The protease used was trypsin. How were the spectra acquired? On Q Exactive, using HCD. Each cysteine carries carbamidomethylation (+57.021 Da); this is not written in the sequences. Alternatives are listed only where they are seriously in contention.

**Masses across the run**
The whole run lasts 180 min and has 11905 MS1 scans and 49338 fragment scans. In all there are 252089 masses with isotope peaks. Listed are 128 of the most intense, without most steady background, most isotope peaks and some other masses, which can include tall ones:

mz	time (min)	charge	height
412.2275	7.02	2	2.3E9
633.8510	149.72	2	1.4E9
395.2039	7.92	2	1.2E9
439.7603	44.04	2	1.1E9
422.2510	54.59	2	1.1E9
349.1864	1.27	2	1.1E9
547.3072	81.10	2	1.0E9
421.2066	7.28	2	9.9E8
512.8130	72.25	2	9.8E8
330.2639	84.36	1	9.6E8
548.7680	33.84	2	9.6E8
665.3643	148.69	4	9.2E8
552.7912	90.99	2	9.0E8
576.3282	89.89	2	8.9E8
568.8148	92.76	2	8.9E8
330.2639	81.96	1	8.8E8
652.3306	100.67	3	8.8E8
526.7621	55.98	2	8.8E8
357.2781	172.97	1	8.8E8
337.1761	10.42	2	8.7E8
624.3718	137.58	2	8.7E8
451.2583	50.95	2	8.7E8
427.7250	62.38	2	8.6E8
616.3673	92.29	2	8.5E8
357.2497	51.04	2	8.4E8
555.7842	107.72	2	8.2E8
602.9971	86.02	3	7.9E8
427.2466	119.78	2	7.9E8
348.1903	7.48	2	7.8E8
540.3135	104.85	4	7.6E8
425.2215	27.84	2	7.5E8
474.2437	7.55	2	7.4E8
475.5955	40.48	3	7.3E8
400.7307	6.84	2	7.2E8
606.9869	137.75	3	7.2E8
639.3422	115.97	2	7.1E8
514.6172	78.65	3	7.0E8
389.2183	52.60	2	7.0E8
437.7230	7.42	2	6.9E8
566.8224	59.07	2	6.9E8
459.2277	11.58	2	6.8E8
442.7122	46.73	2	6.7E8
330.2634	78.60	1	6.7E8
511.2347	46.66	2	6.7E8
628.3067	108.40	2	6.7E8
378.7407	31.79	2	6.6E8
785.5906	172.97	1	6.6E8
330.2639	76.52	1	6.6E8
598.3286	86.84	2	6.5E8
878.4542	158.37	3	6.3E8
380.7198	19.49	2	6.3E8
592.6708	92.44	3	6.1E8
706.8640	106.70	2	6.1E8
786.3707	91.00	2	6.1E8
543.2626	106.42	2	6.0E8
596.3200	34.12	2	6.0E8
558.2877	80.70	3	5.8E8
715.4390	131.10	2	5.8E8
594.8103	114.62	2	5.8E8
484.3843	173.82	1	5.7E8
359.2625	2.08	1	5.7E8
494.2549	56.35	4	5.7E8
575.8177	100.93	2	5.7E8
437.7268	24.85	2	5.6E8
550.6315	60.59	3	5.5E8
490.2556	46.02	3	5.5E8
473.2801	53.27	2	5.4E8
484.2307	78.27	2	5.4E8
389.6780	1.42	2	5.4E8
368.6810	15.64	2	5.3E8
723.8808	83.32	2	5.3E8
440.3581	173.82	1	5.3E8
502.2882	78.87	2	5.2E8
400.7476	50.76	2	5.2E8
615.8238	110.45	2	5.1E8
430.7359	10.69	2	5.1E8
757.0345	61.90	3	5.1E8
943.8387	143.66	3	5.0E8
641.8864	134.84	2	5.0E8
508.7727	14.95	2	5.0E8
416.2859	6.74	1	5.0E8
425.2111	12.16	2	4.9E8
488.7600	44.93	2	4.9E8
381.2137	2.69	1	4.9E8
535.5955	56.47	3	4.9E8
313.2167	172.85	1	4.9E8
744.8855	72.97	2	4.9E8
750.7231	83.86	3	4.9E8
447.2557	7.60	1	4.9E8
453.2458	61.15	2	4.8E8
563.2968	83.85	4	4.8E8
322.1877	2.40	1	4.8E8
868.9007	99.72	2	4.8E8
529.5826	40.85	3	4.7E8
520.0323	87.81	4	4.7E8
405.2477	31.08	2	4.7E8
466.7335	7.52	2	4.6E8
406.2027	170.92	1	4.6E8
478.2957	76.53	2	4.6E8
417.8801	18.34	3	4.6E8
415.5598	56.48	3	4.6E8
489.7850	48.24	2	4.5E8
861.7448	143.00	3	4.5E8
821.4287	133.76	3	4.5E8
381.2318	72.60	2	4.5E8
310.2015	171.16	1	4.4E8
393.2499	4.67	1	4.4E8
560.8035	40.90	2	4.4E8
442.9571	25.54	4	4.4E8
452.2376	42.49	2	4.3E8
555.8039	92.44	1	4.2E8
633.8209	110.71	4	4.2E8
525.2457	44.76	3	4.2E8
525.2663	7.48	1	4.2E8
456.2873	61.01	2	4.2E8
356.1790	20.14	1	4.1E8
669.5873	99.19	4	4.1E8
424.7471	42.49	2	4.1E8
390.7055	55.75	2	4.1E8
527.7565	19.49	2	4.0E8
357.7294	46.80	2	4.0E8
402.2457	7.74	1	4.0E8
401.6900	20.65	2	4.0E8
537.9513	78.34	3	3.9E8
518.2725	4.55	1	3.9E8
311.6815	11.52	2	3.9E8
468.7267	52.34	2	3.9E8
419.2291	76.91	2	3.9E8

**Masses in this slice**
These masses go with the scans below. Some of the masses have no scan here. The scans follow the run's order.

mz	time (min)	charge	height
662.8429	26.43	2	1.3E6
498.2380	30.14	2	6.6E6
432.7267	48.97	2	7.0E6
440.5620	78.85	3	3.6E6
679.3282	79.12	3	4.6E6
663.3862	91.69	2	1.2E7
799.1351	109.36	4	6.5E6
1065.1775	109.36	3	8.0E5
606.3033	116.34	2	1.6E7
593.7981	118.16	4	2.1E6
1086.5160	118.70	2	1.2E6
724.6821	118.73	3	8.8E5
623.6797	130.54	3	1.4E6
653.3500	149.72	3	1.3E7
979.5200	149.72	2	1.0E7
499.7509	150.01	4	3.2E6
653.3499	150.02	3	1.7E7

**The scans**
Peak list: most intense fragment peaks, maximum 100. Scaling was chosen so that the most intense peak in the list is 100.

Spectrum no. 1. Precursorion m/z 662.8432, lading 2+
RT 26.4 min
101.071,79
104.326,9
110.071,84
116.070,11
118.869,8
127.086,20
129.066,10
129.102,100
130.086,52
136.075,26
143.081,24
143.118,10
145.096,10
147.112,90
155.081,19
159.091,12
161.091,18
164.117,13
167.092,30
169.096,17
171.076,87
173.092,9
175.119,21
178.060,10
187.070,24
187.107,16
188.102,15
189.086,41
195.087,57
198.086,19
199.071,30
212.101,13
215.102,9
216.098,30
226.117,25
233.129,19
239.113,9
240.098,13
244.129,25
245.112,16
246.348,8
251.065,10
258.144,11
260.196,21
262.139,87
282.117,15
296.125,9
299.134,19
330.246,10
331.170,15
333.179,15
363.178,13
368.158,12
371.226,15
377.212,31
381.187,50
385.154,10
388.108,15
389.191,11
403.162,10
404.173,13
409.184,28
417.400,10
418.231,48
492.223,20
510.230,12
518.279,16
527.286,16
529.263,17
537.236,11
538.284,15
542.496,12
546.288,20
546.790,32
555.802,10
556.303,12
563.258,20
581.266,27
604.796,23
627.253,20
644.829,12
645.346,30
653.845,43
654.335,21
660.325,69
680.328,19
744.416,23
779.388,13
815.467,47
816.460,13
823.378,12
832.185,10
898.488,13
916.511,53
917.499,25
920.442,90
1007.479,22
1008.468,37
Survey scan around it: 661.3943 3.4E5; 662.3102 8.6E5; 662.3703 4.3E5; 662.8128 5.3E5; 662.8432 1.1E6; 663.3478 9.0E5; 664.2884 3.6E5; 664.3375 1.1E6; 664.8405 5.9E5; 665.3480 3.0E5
Interpreted peaks:
129.102 y1-H2O+
147.112 y1+
262.139 y2+
110.071 immonium H
101.071 immonium Q
916.511 y9+
130.086 y1-NH3+
381.187 a4+
418.231 y4+
815.467 y8+
653.845 prec-H2O++
546.790 y11-H2O++
645.346 y6+
409.184 b4+
581.266 b6+
244.129 a3+
604.796 y12-NH3++
744.416 y7+
654.335 prec-NH3++
563.258 b6-H2O+
492.223 b5-H2O+
546.288 y5+
680.328 b7+
529.263 y5-NH3+
518.279 y10-H2O++
527.286 y10++
245.112 y2-NH3+
187.107 a2+
371.226 int(TAVV)
898.488 y9-H2O+
556.303 y11++ iso1
510.230 b5+
555.802 y11++
215.102 b2+
Call: VDGHTAVVQGVDK
Probability: 99%

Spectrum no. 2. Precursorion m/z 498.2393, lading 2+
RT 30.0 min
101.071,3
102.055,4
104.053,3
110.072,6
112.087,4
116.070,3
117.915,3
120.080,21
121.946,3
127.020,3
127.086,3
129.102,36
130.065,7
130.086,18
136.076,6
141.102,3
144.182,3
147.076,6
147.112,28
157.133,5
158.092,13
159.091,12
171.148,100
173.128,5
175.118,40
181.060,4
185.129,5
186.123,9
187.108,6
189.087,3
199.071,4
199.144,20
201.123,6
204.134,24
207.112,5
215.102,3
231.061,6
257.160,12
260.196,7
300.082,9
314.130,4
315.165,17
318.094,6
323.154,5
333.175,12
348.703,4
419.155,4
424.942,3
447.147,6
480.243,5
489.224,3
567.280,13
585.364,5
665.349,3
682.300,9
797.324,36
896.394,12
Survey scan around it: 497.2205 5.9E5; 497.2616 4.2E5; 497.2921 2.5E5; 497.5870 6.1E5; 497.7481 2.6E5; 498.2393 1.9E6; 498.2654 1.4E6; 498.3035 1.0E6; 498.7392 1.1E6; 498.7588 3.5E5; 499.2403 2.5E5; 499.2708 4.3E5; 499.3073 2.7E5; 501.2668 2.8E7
Interpreted peaks:
171.148 a2+
797.324 y7+
129.102 y1-H2O+
147.112 y1+
204.134 y2+
120.080 immonium F
199.144 b2+
130.086 y1-NH3+
315.165 y3-H2O+
567.280 y5+
333.175 y3+
896.394 y8+
186.123 y2-H2O+
682.300 y6+
300.082 int(DDS-H2O)
318.094 int(DDS)
187.108 y2-NH3+
231.061 int(DD)
480.243 y4+
102.055 immonium E
489.224 prec-H2O++
215.102 int(VD)
Call: VVDDSFEGK
Probability: 99%

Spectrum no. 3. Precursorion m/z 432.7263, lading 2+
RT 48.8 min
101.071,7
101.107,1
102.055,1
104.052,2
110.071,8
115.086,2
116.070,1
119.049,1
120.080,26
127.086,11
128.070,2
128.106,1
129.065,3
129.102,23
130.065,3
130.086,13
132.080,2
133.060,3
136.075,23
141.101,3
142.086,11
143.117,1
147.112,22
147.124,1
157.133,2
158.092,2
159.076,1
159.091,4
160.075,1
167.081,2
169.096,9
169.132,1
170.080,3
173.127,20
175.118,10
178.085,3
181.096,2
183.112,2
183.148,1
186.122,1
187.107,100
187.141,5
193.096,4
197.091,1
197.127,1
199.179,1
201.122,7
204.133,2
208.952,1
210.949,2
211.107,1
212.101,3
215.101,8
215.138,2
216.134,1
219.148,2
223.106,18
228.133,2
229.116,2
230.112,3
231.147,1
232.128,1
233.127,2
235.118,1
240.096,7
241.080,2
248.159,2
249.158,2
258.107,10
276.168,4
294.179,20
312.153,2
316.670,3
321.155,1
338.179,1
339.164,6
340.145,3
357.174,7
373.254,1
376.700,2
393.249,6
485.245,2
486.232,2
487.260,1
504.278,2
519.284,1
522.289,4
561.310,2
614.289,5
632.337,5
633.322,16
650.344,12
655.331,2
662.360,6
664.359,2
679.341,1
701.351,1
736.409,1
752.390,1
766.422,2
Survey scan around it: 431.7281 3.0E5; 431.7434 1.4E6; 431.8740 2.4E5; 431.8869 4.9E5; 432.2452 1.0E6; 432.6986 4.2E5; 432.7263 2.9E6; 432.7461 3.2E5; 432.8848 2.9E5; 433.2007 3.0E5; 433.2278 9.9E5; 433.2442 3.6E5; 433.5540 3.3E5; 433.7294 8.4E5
Interpreted peaks:
187.107 a2+
120.080 immonium F
129.102 y1-H2O+
147.112 y1+
294.179 y2+
633.322 y5-NH3+
130.086 y1-NH3+
650.344 y5+
258.107 int(QE)
215.101 b2+
357.174 int(VQE)
101.071 immonium Q
201.122 int(EV-CO)
240.096 int(QE-H2O)
393.249 y3+
339.164 int(VQE-H2O)
632.337 y5-H2O+
522.289 y4+
276.168 y2-H2O+
230.112 int(QE-CO)
316.670 y5-H2O++
229.116 int(EV)
504.278 y4-H2O+
228.133 int(VQ)
211.107 int(EV-H2O)
197.091 b2-H2O+
101.107 immonium K
102.055 immonium E
Call: DVQEVFK
Probability: 98%

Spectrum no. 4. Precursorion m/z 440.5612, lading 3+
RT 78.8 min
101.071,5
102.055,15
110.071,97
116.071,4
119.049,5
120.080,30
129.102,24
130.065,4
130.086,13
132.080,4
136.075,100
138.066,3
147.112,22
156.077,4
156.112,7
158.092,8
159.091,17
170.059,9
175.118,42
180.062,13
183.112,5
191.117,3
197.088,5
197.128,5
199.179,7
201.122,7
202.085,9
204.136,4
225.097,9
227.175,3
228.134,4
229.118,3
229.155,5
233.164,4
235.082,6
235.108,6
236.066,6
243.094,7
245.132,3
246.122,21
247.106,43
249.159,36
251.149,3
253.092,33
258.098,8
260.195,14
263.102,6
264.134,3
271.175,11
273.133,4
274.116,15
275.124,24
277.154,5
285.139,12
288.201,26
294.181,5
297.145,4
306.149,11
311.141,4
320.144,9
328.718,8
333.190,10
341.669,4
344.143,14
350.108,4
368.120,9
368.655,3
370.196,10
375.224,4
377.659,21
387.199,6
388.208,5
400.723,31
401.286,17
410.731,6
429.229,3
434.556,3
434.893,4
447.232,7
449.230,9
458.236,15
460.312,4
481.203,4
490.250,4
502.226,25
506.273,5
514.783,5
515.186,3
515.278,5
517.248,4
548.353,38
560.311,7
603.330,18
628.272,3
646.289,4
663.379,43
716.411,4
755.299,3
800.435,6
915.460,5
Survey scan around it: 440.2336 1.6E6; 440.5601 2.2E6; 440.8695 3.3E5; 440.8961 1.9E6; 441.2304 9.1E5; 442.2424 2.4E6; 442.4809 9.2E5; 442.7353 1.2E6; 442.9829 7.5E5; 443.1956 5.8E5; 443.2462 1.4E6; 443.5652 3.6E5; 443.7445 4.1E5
Interpreted peaks:
136.075 immonium Y
110.071 immonium H
663.379 y5+
175.118 y1+
548.353 y4+
249.159 int(YI-CO)
253.092 int(DH)
400.723 y6++
120.080 immonium F
288.201 y2+
502.226 b4-H2O+
377.659 b6-H2O++
401.286 y3+
274.116 b2-H2O+
458.236 y7++
271.175 y2-NH3+
449.230 y7-H2O++
320.144 b5-H2O++
368.120 int(DHD)
225.097 int(DH-CO)
158.092 y1-NH3+
199.179 int(IL-CO)
201.122 int(ID-CO)
235.108 int(DF-CO)
263.102 int(DF)
800.435 y6+
387.199 b3-H2O+
514.783 y8++
915.460 y7+
101.071 a1+
277.154 int(YI)
481.203 int(IDHD)
434.893 prec-H2O+++ iso1
515.186 int(DHDF)
227.175 int(IL)
229.118 int(ID)
755.299 b6-NH3+
434.556 prec-H2O+++
264.134 a2+
Call: QYIDHDFILR
Probability: 99%

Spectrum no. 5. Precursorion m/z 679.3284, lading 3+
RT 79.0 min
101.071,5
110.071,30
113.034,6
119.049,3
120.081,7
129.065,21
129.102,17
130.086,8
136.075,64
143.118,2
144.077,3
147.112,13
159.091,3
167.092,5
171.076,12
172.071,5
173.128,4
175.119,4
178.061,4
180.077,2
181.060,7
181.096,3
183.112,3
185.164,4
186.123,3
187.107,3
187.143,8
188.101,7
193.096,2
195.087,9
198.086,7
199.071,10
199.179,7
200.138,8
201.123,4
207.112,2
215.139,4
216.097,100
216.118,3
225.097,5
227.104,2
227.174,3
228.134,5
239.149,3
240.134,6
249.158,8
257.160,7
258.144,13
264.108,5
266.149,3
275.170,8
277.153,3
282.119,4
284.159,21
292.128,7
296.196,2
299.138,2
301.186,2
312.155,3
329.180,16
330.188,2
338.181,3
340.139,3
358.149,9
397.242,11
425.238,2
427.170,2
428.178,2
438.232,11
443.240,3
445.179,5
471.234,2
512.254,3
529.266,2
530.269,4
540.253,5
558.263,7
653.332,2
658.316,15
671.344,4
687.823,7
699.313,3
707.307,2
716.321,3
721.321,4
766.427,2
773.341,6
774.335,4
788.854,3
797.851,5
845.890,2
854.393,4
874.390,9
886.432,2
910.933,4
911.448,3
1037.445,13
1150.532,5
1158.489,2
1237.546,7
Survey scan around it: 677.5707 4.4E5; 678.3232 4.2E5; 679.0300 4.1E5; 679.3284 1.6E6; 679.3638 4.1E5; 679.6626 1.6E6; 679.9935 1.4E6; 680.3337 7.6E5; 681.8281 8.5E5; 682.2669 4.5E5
Interpreted peaks:
216.097 b2+
136.075 immonium Y
110.071 immonium H
129.102 y1-H2O+
329.180 b3+
658.316 y5+
1037.445 y8+
258.144 y2-NH3+
147.112 y1+
438.232 y3+
199.071 b2-NH3+
874.390 y7+
195.087 int(GH)
358.149 int(YGH)
275.170 y2+
249.158 int(IY-CO)
200.138 int(NI-CO)
130.086 y1-NH3+
1237.546 y10+
188.101 a2+
257.160 y2-H2O+
199.179 int(II-CO)
198.086 b2-H2O+
687.823 y11++
292.128 int(YQ)
773.341 y6+
1150.532 y9+
101.071 immonium Q
225.097 int(HS)
228.134 int(NI)
797.851 y13++
167.092 int(GH-CO)
445.179 int(YGHS)
264.108 int(GHS-H2O)
282.119 int(GHS)
910.933 y15++
173.128 int(SI-CO)
201.123 int(SI)
854.393 y14++
183.112 int(SI-H2O)
788.854 y13-H2O++
716.321 y12++
227.174 int(II)
312.155 b3-NH3+
338.181 int(HSI)
277.153 int(IY)
471.234 int(IYGH)
301.186 a3+
425.238 b4-NH3+
886.432 b8+
845.890 y14-NH3++
Call: TNIIYGHSIYTDGYYQK
Probability: 99%

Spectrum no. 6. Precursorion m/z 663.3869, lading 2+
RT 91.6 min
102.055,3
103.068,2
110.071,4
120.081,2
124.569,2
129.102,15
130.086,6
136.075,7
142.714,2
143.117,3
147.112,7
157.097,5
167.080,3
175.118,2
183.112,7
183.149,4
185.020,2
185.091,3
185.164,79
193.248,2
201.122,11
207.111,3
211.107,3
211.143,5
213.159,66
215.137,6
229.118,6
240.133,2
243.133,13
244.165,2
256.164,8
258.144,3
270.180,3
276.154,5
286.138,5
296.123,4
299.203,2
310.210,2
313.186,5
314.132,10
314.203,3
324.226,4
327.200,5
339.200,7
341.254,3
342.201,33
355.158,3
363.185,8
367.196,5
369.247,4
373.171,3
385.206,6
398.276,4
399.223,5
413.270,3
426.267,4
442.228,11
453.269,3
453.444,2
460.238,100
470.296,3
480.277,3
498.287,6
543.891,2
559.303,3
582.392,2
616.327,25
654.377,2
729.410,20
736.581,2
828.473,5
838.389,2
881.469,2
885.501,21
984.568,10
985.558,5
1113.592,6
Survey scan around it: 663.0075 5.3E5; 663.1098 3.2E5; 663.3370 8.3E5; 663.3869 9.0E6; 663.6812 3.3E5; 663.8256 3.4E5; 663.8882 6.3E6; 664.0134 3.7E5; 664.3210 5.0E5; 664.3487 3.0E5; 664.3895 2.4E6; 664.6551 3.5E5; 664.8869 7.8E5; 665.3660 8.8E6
Interpreted peaks:
460.238 y4+
185.164 a2+
213.159 b2+
342.201 b3+
616.327 y6+
885.501 y9+
729.410 y7+
129.102 y1-H2O+
243.133 int(LE)
201.122 int(EV-CO)
442.228 y4-H2O+
314.132 int(PSE)
984.568 y10+
363.185 y3+
256.164 int(VGV)
147.112 y1+
385.206 int(EVGV)
215.137 int(LE-CO)
229.118 int(EV)
130.086 y1-NH3+
498.287 b5+
828.473 y8+
276.154 y2+
327.200 int(GVIG)
157.097 int(VG)
399.223 int(LEVG)
286.138 int(EVG)
296.123 int(PSE-H2O)
369.247 int(VGVI)
258.144 y2-H2O+
480.277 b5-H2O+
167.080 int(PS-H2O)
211.107 int(EV-H2O)
470.296 a5+
185.091 int(PS)
559.303 y5+
270.180 int(GVI)
314.203 a3+
102.055 immonium E
654.377 prec-H2O++
Call: VLEVGVIGVPSEK
Probability: 99%

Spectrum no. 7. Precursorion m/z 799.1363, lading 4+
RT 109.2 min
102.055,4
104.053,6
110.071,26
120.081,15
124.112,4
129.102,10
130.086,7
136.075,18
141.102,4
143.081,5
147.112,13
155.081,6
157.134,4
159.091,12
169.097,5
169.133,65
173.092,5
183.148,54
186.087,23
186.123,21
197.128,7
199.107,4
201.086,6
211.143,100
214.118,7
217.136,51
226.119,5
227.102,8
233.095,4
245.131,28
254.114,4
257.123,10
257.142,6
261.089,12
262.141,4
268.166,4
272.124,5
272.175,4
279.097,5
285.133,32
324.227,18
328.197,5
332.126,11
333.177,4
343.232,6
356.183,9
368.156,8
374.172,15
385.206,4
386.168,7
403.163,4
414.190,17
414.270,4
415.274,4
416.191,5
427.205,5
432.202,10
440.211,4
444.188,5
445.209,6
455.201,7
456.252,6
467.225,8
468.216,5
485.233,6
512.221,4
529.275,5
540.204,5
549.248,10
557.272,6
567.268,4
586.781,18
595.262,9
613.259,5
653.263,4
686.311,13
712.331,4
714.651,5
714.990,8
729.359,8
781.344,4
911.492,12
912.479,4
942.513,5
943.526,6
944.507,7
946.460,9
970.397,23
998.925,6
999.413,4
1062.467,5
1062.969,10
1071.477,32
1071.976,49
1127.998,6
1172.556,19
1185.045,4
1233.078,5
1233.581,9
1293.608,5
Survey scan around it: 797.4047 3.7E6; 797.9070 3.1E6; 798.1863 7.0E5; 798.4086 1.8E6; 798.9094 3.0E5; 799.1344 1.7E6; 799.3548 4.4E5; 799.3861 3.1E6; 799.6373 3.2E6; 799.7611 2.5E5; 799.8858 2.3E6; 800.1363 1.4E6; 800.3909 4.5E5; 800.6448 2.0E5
Interpreted peaks:
217.136 a2+
1071.976 y19++ iso1
1071.477 y19++
245.131 b2+
110.071 immonium H
1172.556 y10+
586.781 y10++
324.227 int(PLI)
136.075 immonium Y
374.172 b3+
120.081 immonium F
686.311 y6+
147.112 y1+
332.126 int(MEA)
549.248 y5+
257.123 int(AAN)
1062.969 y19-NH3++
129.102 y1-H2O+
1233.581 y22++ iso1
946.460 y8+
714.990 y19+++ iso1
467.225 int(LHSE)
729.359 b7+
455.201 int(PGYH)
130.086 y1-NH3+
386.168 int(EAAN)
104.053 immonium M
445.209 b4+
613.259 b6-NH3+
272.124 int(EAA)
1233.078 y22++
427.205 b4-H2O+
1062.467 y19-H2O++
714.651 y19+++
712.331 b7-NH3+
333.177 y3+
102.055 immonium E
512.221 int(PGYHG)
262.141 y2+
268.166 int(IPG)
403.163 int(MEAA)
254.114 int(EAA-H2O)
Call: LMEAANVPLIPGYHGTNQDPEFLHSEADK
Probability: 90%

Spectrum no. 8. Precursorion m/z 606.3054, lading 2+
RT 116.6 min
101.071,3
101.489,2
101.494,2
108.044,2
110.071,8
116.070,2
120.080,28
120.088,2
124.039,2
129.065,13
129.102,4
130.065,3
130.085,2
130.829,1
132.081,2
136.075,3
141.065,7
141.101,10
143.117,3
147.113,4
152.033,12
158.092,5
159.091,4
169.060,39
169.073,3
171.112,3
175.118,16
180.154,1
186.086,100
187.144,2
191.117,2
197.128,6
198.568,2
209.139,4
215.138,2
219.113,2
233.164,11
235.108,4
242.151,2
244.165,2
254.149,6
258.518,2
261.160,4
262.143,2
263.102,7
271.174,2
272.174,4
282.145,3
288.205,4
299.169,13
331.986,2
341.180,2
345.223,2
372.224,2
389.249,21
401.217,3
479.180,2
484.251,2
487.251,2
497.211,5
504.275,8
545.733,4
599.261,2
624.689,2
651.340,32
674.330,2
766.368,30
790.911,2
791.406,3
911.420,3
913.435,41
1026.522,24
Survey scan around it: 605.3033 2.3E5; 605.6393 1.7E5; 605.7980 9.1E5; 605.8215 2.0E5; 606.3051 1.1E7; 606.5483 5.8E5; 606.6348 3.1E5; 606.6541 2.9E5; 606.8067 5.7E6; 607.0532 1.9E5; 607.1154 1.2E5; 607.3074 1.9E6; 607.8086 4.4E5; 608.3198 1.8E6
Interpreted peaks:
186.086 b2+
913.435 y7+
169.060 b2-NH3+
651.340 y5+
766.368 y6+
120.080 immonium F
1026.522 y8+
389.249 y3+
175.118 y1+
299.169 b3+
233.164 int(LF-CO)
504.275 y4+
263.102 int(FD)
197.128 int(TL-H2O)
158.092 a2+
261.160 int(LF)
288.205 y2+
235.108 int(FD-CO)
282.145 b3-NH3+
101.071 immonium Q
372.224 y3-NH3+
487.251 y4-NH3+
187.144 int(TL-CO)
215.138 int(TL)
271.174 a3+
Call: GQLFDFDTLR
Probability: 99%

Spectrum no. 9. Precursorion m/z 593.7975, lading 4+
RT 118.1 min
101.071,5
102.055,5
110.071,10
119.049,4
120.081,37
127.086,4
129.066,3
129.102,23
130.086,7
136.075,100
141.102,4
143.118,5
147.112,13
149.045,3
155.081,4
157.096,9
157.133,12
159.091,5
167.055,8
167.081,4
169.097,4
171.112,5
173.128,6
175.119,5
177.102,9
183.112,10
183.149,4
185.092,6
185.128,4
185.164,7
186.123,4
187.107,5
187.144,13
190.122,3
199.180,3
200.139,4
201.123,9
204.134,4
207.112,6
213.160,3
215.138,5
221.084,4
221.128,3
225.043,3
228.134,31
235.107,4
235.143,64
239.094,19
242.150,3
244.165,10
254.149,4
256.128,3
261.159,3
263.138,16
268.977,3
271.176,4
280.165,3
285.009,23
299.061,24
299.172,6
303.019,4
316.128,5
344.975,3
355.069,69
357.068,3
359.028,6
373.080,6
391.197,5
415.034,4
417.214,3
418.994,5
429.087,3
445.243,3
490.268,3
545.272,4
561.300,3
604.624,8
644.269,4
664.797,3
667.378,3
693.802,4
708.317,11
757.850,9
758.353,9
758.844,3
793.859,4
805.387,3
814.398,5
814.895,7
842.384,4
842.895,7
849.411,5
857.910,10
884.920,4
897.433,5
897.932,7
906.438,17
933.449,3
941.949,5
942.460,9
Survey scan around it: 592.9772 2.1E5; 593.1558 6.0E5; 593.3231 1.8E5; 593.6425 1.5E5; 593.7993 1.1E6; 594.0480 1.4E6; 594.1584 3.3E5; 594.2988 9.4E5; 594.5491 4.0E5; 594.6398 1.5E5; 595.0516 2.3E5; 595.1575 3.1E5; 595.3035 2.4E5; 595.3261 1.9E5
Interpreted peaks:
136.075 immonium Y
235.143 a2+
228.134 int(VAG)
129.102 y1-H2O+
906.438 y18++
263.138 b2+
147.112 y1+
708.317 y14++
857.910 y17++
758.353 y15++ iso1
757.850 y15++
897.932 y18-NH3++
814.895 y16++ iso1
130.086 y1-NH3+
299.172 int(AGVA)
814.398 y16++
941.949 y19++
849.411 y17-NH3++
101.071 immonium Q
897.433 y18-H2O++
391.197 b4+
561.300 b6+
256.128 int(APS)
933.449 y19-NH3++
490.268 b5+
664.797 y13++
805.387 y16-H2O++
Call: YVAGVAPSLVSSVTAISSPEQGSK plus a potassium ion in place of a proton (+37.956 Da), site not determined
Probability: 40%

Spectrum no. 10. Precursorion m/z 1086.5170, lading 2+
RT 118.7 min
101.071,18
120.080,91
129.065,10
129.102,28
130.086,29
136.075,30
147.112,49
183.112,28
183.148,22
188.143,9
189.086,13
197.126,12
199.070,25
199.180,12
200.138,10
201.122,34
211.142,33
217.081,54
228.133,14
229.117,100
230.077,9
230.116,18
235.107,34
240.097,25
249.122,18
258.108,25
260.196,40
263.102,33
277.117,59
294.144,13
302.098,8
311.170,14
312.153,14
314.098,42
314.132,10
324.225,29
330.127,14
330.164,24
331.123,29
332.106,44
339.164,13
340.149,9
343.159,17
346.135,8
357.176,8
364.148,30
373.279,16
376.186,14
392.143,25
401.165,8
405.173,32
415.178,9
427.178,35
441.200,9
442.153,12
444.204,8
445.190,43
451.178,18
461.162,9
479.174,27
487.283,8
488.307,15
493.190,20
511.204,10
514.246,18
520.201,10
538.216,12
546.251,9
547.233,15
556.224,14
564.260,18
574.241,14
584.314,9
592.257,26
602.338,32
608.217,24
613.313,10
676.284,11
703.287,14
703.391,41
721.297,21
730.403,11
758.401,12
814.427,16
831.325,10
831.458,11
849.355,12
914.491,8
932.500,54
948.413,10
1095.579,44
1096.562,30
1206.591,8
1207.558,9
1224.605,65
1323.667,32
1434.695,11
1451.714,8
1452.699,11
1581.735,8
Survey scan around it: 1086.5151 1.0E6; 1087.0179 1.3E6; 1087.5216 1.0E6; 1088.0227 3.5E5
Interpreted peaks:
229.117 b2+
120.080 immonium F
1224.605 y10+
277.117 int(FE)
932.500 y8+
217.081 int(DT)
147.112 y1+
332.106 int(DTD)
445.190 b4+
314.098 int(DTD-H2O)
703.391 y6+
260.196 y2+
427.178 b4-H2O+
235.107 int(DF-CO)
201.122 a2+
263.102 int(DF)
405.173 int(FEQ)
1323.667 y11+
602.338 y5+
364.148 int(TDF)
136.075 immonium Y
130.086 y1-NH3+
331.123 int(TND)
129.102 y1-H2O+
479.174 int(DTDF)
592.257 b5+
392.143 int(DFE)
199.070 int(DT-H2O)
258.108 int(EQ)
240.097 int(EQ-H2O)
330.164 b3+
721.297 b6+
493.190 int(TDFE)
564.260 a5+
249.122 int(FE-CO)
101.071 immonium Q
343.159 int(NDL)
814.427 y7-NH3+
373.279 y3+
488.307 y4+
703.287 b6-H2O+
228.133 int(QV)
574.241 b5-H2O+
312.153 b3-H2O+
189.086 int(DT-CO)
339.164 int(EQV-H2O)
849.355 b7+
831.458 y7+
1434.695 y12-NH3+
200.138 int(QV-CO)
520.201 int(DFEQ)
948.413 b8+
1207.558 y10-NH3+
230.077 int(ND)
357.176 int(EQV)
1451.714 y12+
346.135 int(TDF-H2O)
1206.591 y10-H2O+
444.204 int(TNDL)
914.491 y8-H2O+
Call: LDTDFEQVEYTQTNDLLK
Probability: 99%

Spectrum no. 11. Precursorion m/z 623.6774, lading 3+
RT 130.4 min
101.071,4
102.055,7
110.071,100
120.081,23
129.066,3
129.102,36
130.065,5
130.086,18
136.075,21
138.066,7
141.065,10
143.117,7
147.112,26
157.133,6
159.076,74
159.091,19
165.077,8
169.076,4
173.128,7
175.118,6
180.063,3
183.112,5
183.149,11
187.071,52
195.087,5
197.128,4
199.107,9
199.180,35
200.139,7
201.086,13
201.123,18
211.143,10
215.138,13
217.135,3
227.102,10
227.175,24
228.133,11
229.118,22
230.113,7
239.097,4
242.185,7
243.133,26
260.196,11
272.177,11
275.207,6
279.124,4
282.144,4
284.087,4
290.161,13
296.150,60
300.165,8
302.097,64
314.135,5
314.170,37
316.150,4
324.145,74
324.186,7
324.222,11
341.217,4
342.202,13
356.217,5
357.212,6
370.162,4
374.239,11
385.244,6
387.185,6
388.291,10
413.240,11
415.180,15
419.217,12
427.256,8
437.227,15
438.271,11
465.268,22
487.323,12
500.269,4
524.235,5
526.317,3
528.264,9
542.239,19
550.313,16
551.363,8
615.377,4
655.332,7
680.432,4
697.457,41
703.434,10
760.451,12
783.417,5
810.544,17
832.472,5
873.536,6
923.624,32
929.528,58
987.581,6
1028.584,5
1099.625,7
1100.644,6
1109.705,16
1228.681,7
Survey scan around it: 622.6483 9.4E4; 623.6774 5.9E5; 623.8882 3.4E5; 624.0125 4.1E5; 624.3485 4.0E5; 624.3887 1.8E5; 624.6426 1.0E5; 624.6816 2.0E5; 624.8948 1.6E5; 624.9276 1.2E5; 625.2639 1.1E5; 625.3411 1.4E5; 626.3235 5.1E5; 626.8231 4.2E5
Interpreted peaks:
159.076 a2+
302.097 b3+
929.528 y8+
187.071 b2+
314.170 int(IEA)
129.102 y1-H2O+
147.112 y1+
465.268 y8++
130.086 y1-NH3+
550.313 y10++
415.180 b4+
342.202 int(DLL)
413.240 int(ADLL)
703.434 y6+
388.291 y3+
528.264 b5+
427.256 int(LIEA)
102.055 immonium E
1099.625 y10+
655.332 int(PESLDI)
1228.681 y11+
357.212 int(DIK)
387.185 a4+
275.207 y2+
356.217 int(LIE)
832.472 y7+
314.135 int(PES)
1028.584 y9+
316.150 int(SLD)
284.087 b3-H2O+
500.269 a5+
Call: DADLLIEAVPESLDIKK
Probability: 99%

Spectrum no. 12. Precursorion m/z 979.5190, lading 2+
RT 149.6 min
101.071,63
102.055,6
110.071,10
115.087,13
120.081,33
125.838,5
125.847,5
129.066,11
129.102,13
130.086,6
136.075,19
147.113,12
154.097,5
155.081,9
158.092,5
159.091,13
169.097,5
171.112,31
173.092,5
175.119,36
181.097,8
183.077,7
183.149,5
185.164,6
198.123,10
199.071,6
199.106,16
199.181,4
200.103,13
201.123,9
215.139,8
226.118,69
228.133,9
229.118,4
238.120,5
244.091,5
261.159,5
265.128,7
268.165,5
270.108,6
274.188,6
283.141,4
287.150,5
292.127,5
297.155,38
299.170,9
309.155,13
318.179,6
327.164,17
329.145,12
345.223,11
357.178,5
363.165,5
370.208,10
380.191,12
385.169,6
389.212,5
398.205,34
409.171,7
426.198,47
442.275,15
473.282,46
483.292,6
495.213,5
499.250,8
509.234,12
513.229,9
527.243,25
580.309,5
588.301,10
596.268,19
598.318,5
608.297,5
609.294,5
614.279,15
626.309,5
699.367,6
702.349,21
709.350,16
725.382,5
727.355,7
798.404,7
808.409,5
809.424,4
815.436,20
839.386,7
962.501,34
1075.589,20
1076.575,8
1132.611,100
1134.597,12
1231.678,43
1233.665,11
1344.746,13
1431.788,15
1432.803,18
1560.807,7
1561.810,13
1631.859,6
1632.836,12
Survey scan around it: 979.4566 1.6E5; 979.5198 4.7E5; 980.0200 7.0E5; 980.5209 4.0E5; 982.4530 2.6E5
Interpreted peaks:
1132.611 y10+
226.118 int(PQ)
101.071 immonium Q
426.198 int(PQAE)
473.282 y4+
1231.678 y11+
297.155 int(PQA)
175.119 y1+
398.205 b4+
962.501 y8+
120.081 immonium F
171.112 a2+
527.243 b5+
702.349 y6+
1075.589 y9+
815.436 y7+
596.268 b6-H2O+
1432.803 y13+ iso1
327.164 b3+
199.106 b2+
709.350 b7-H2O+
614.279 b6+
1431.788 y13+
1344.746 y12+
309.155 b3-H2O+
200.103 int(QA)
1561.810 y14+ iso1
329.145 int(QAE)
380.191 b4-H2O+
509.234 b5-H2O+
345.223 y3+
370.208 a4+
198.123 int(PQ-CO)
588.301 y5+
201.123 int(SL)
228.133 int(LN)
299.170 a3+
513.229 int(PQAES)
499.250 a5+
181.097 b2-H2O+
727.355 b7+
1560.807 y14+
798.404 y7-NH3+
1631.859 y15+
318.179 int(GLF)
699.367 a7+
274.188 y2+
102.055 immonium E
808.409 b8-H2O+
261.159 int(LF)
626.309 int(PQAESL)
158.092 y1-NH3+
244.091 int(DQ)
Call: TPQAESLVGLFLNDQAVR
Probability: 99%

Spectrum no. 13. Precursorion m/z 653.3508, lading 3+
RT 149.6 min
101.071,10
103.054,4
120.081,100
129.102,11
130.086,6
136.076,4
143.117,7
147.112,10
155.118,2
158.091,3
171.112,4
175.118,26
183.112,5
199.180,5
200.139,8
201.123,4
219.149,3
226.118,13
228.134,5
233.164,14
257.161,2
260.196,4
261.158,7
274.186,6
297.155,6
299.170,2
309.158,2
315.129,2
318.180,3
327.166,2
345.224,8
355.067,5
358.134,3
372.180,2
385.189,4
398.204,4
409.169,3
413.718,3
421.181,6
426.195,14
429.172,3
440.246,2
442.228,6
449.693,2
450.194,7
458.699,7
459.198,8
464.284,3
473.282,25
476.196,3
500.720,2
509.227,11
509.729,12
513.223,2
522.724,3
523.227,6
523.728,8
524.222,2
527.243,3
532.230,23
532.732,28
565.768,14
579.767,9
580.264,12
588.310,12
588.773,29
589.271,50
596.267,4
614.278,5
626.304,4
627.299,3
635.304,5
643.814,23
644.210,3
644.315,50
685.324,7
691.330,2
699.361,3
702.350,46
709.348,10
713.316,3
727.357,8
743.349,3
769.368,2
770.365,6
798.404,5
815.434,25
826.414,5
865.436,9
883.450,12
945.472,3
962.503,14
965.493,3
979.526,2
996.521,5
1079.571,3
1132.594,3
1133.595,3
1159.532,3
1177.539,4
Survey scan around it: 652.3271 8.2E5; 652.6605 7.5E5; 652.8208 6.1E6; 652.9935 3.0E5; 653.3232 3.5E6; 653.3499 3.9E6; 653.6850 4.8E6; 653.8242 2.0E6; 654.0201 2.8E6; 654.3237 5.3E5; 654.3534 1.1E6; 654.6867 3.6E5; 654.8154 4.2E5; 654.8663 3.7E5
Same neutral mass as scan 12, in a different charge state and at about the same time. Recurring here: scan 12's y2+, y3+, y4+, y5+, y6+, y7+, y8+ and y10+.
Interpreted peaks:
120.081 immonium F
702.350 y6+
175.118 y1+
473.282 y4+
815.434 y7+
426.195 int(PQAE)
962.503 y8+
233.164 int(LF-CO)
226.118 int(PQ)
588.310 y5+
883.450 b9+
509.227 b5-H2O+
101.071 immonium Q
709.348 b7-H2O+
865.436 b9-H2O+
200.139 int(LN-CO)
345.224 y3+
727.357 b7+
261.158 int(LF)
685.324 y6-NH3+
297.155 int(PQA)
274.186 y2+
614.278 b6+
228.134 int(LN)
996.521 b10+
798.404 y7-NH3+
826.414 b8+
183.112 int(SL-H2O)
171.112 a2+
596.267 b6-H2O+
398.204 b4+
201.123 int(SL)
699.361 a7+
1133.595 y10+ iso1
318.180 int(GLF)
527.243 b5+
158.091 y1-NH3+
358.134 int(NDQ)
1132.594 y10+
429.172 int(NDQA)
945.472 y8-NH3+
315.129 int(DQA)
299.170 a3+
309.158 b3-H2O+
327.166 b3+
257.161 y2-NH3+
Call: TPQAESLVGLFLNDQAVR
Probability: 99%

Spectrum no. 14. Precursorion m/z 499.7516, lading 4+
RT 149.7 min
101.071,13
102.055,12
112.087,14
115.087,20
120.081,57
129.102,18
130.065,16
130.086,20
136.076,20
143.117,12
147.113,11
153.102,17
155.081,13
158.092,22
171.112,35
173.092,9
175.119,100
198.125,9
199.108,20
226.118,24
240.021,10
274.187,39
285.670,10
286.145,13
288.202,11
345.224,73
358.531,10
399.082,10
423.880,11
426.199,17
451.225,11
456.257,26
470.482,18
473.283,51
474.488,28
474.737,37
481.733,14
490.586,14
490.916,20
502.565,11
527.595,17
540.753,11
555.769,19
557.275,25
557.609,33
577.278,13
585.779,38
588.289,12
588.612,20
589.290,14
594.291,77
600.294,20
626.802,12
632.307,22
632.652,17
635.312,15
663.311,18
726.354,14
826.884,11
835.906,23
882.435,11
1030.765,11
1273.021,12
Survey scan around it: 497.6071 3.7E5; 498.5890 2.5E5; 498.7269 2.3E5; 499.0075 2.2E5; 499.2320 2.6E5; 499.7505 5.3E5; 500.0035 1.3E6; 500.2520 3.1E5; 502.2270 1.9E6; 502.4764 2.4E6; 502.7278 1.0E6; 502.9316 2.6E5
Interpreted peaks:
175.119 y1+
345.224 y3+
120.081 immonium F
473.283 y4+
274.187 y2+
474.737 y17++++ iso1
171.112 a2+
474.488 y17++++
456.257 y4-NH3+
557.275 y9++
158.092 y1-NH3+
199.108 b2+
426.199 int(PQAE)
112.087 immonium R-NH3
101.071 immonium Q
577.278 y10-NH3++
626.802 y11-NH3++
102.055 immonium E
Call: TPQAESLVGLFLNDQAVR with a potassium ion in place of a proton (+37.956 Da) (unlocalised)
Probability: 40%

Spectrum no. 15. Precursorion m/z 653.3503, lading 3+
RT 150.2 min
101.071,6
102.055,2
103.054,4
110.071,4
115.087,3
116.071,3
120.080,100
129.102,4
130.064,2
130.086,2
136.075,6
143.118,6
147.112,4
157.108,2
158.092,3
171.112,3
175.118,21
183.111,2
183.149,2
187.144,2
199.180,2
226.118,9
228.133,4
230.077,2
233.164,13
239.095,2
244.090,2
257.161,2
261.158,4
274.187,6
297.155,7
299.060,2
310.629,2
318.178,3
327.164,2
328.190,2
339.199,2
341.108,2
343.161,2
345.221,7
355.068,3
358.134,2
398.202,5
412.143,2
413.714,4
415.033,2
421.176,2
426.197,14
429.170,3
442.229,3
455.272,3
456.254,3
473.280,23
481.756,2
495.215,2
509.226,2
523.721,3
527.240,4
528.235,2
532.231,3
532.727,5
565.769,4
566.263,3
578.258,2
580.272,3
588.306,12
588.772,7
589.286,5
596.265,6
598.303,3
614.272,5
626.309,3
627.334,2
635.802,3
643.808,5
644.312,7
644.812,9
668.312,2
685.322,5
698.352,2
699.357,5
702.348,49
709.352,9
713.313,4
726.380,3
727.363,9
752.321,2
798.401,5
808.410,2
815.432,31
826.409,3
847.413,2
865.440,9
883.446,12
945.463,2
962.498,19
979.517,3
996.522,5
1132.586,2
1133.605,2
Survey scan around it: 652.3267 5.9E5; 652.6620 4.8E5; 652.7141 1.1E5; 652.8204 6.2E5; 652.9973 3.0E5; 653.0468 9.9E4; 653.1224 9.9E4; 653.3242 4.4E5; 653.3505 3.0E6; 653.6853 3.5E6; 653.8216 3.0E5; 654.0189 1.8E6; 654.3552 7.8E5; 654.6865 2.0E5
The same precursor as scan 13. Shared peaks include that scan's y2+, y3+, y4+, y5+, y6+, y7+, y8+ and y10+.
Interpreted peaks:
120.080 immonium F
702.348 y6+
815.432 y7+
473.280 y4+
175.118 y1+
962.498 y8+
426.197 int(PQAE)
233.164 int(LF-CO)
588.306 y5+
883.446 b9+
865.440 b9-H2O+
727.363 b7+
226.118 int(PQ)
709.352 b7-H2O+
297.155 int(PQA)
345.221 y3+
596.265 b6-H2O+
101.071 immonium Q
274.187 y2+
614.272 b6+
996.522 b10+
685.322 y6-NH3+
798.401 y7-NH3+
398.202 b4+
527.240 b5+
261.158 int(LF)
228.133 int(LN)
158.092 y1-NH3+
171.112 a2+
979.517 b10-NH3+
455.272 y4-H2O+
318.178 int(GLF)
456.254 y4-NH3+
429.170 int(NDQA)
626.309 int(PQAESL)
808.410 b8-H2O+
358.134 int(NDQ)
481.756 y8++
509.226 b5-H2O+
102.055 immonium E
1132.586 y10+
257.161 y2-NH3+
157.108 y1-H2O+
327.164 b3+
230.077 int(ND)
328.190 y3-NH3+
244.090 int(DQ)
945.463 y8-NH3+
343.161 y6-NH3++
Call: TPQAESLVGLFLNDQAVR
Probability: 99%

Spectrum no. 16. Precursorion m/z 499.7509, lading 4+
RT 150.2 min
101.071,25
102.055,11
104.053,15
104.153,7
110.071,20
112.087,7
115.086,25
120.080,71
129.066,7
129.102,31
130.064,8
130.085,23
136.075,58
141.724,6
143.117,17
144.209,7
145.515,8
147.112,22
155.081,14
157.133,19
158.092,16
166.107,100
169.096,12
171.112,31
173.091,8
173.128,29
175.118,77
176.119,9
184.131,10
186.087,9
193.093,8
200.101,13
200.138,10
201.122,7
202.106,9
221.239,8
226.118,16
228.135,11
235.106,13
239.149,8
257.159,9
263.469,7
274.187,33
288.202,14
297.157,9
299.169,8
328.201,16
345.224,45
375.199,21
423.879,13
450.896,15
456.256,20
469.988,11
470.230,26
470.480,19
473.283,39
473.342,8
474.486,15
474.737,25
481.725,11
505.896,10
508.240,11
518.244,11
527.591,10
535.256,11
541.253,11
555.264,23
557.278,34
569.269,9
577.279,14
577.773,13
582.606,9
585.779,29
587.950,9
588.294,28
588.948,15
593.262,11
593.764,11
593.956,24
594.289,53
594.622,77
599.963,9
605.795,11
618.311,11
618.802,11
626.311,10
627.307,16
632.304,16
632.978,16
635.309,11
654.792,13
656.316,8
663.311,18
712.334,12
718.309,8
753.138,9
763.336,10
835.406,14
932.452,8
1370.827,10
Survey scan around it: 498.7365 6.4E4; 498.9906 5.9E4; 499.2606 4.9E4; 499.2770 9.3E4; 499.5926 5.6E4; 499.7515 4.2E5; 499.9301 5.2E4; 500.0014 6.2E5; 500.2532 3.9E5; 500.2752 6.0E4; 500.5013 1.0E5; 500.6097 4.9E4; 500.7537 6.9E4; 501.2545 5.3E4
Interpreted peaks:
175.118 y1+
120.080 immonium F
345.224 y3+
473.283 y4+
557.278 y9++
274.187 y2+
171.112 a2+
585.779 y10++
474.737 y17++++ iso1
101.071 immonium Q
375.199 int(FLN)
456.256 y4-NH3+
328.201 y3-NH3+
158.092 y1-NH3+
474.486 y17++++
835.406 y15++
577.279 y10-NH3++
635.309 y11++
102.055 immonium E
626.311 y11-H2O++
257.159 y2-NH3+
176.119 y1+ iso1
297.157 int(PQA)
299.169 a3+
112.087 immonium R-NH3
Call: TPQAESLVGLFLNDQAVR plus a calcium ion in place of two protons (+37.947 Da), site not determined
Probability: 40%

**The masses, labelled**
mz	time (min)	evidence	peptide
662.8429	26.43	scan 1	VDGHTAVVQGVDK
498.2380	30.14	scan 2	VVDDSFEGK
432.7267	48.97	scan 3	DVQEVFK
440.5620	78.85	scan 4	QYIDHDFILR
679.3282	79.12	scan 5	TNIIYGHSIYTDGYYQK
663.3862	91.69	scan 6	VLEVGVIGVPSEK
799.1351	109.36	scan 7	LMEAANVPLIPGYHGTNQDPEFLHSEADK
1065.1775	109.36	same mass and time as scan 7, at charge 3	LMEAANVPLIPGYHGTNQDPEFLHSEADK
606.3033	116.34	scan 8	GQLFDFDTLR
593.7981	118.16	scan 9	YVAGVAPSLVSSVTAISSPEQGSK, carrying a potassium ion in place of a proton (+37.956 Da) at an undetermined site (only a guess)
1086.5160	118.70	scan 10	LDTDFEQVEYTQTNDLLK
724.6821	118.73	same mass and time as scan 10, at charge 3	LDTDFEQVEYTQTNDLLK
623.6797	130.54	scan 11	DADLLIEAVPESLDIKK
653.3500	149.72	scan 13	TPQAESLVGLFLNDQAVR
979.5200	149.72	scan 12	TPQAESLVGLFLNDQAVR
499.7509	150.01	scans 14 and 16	TPQAESLVGLFLNDQAVR + a calcium ion in place of two protons (+37.947 Da) (site open) (only a guess)
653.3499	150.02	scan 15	TPQAESLVGLFLNDQAVR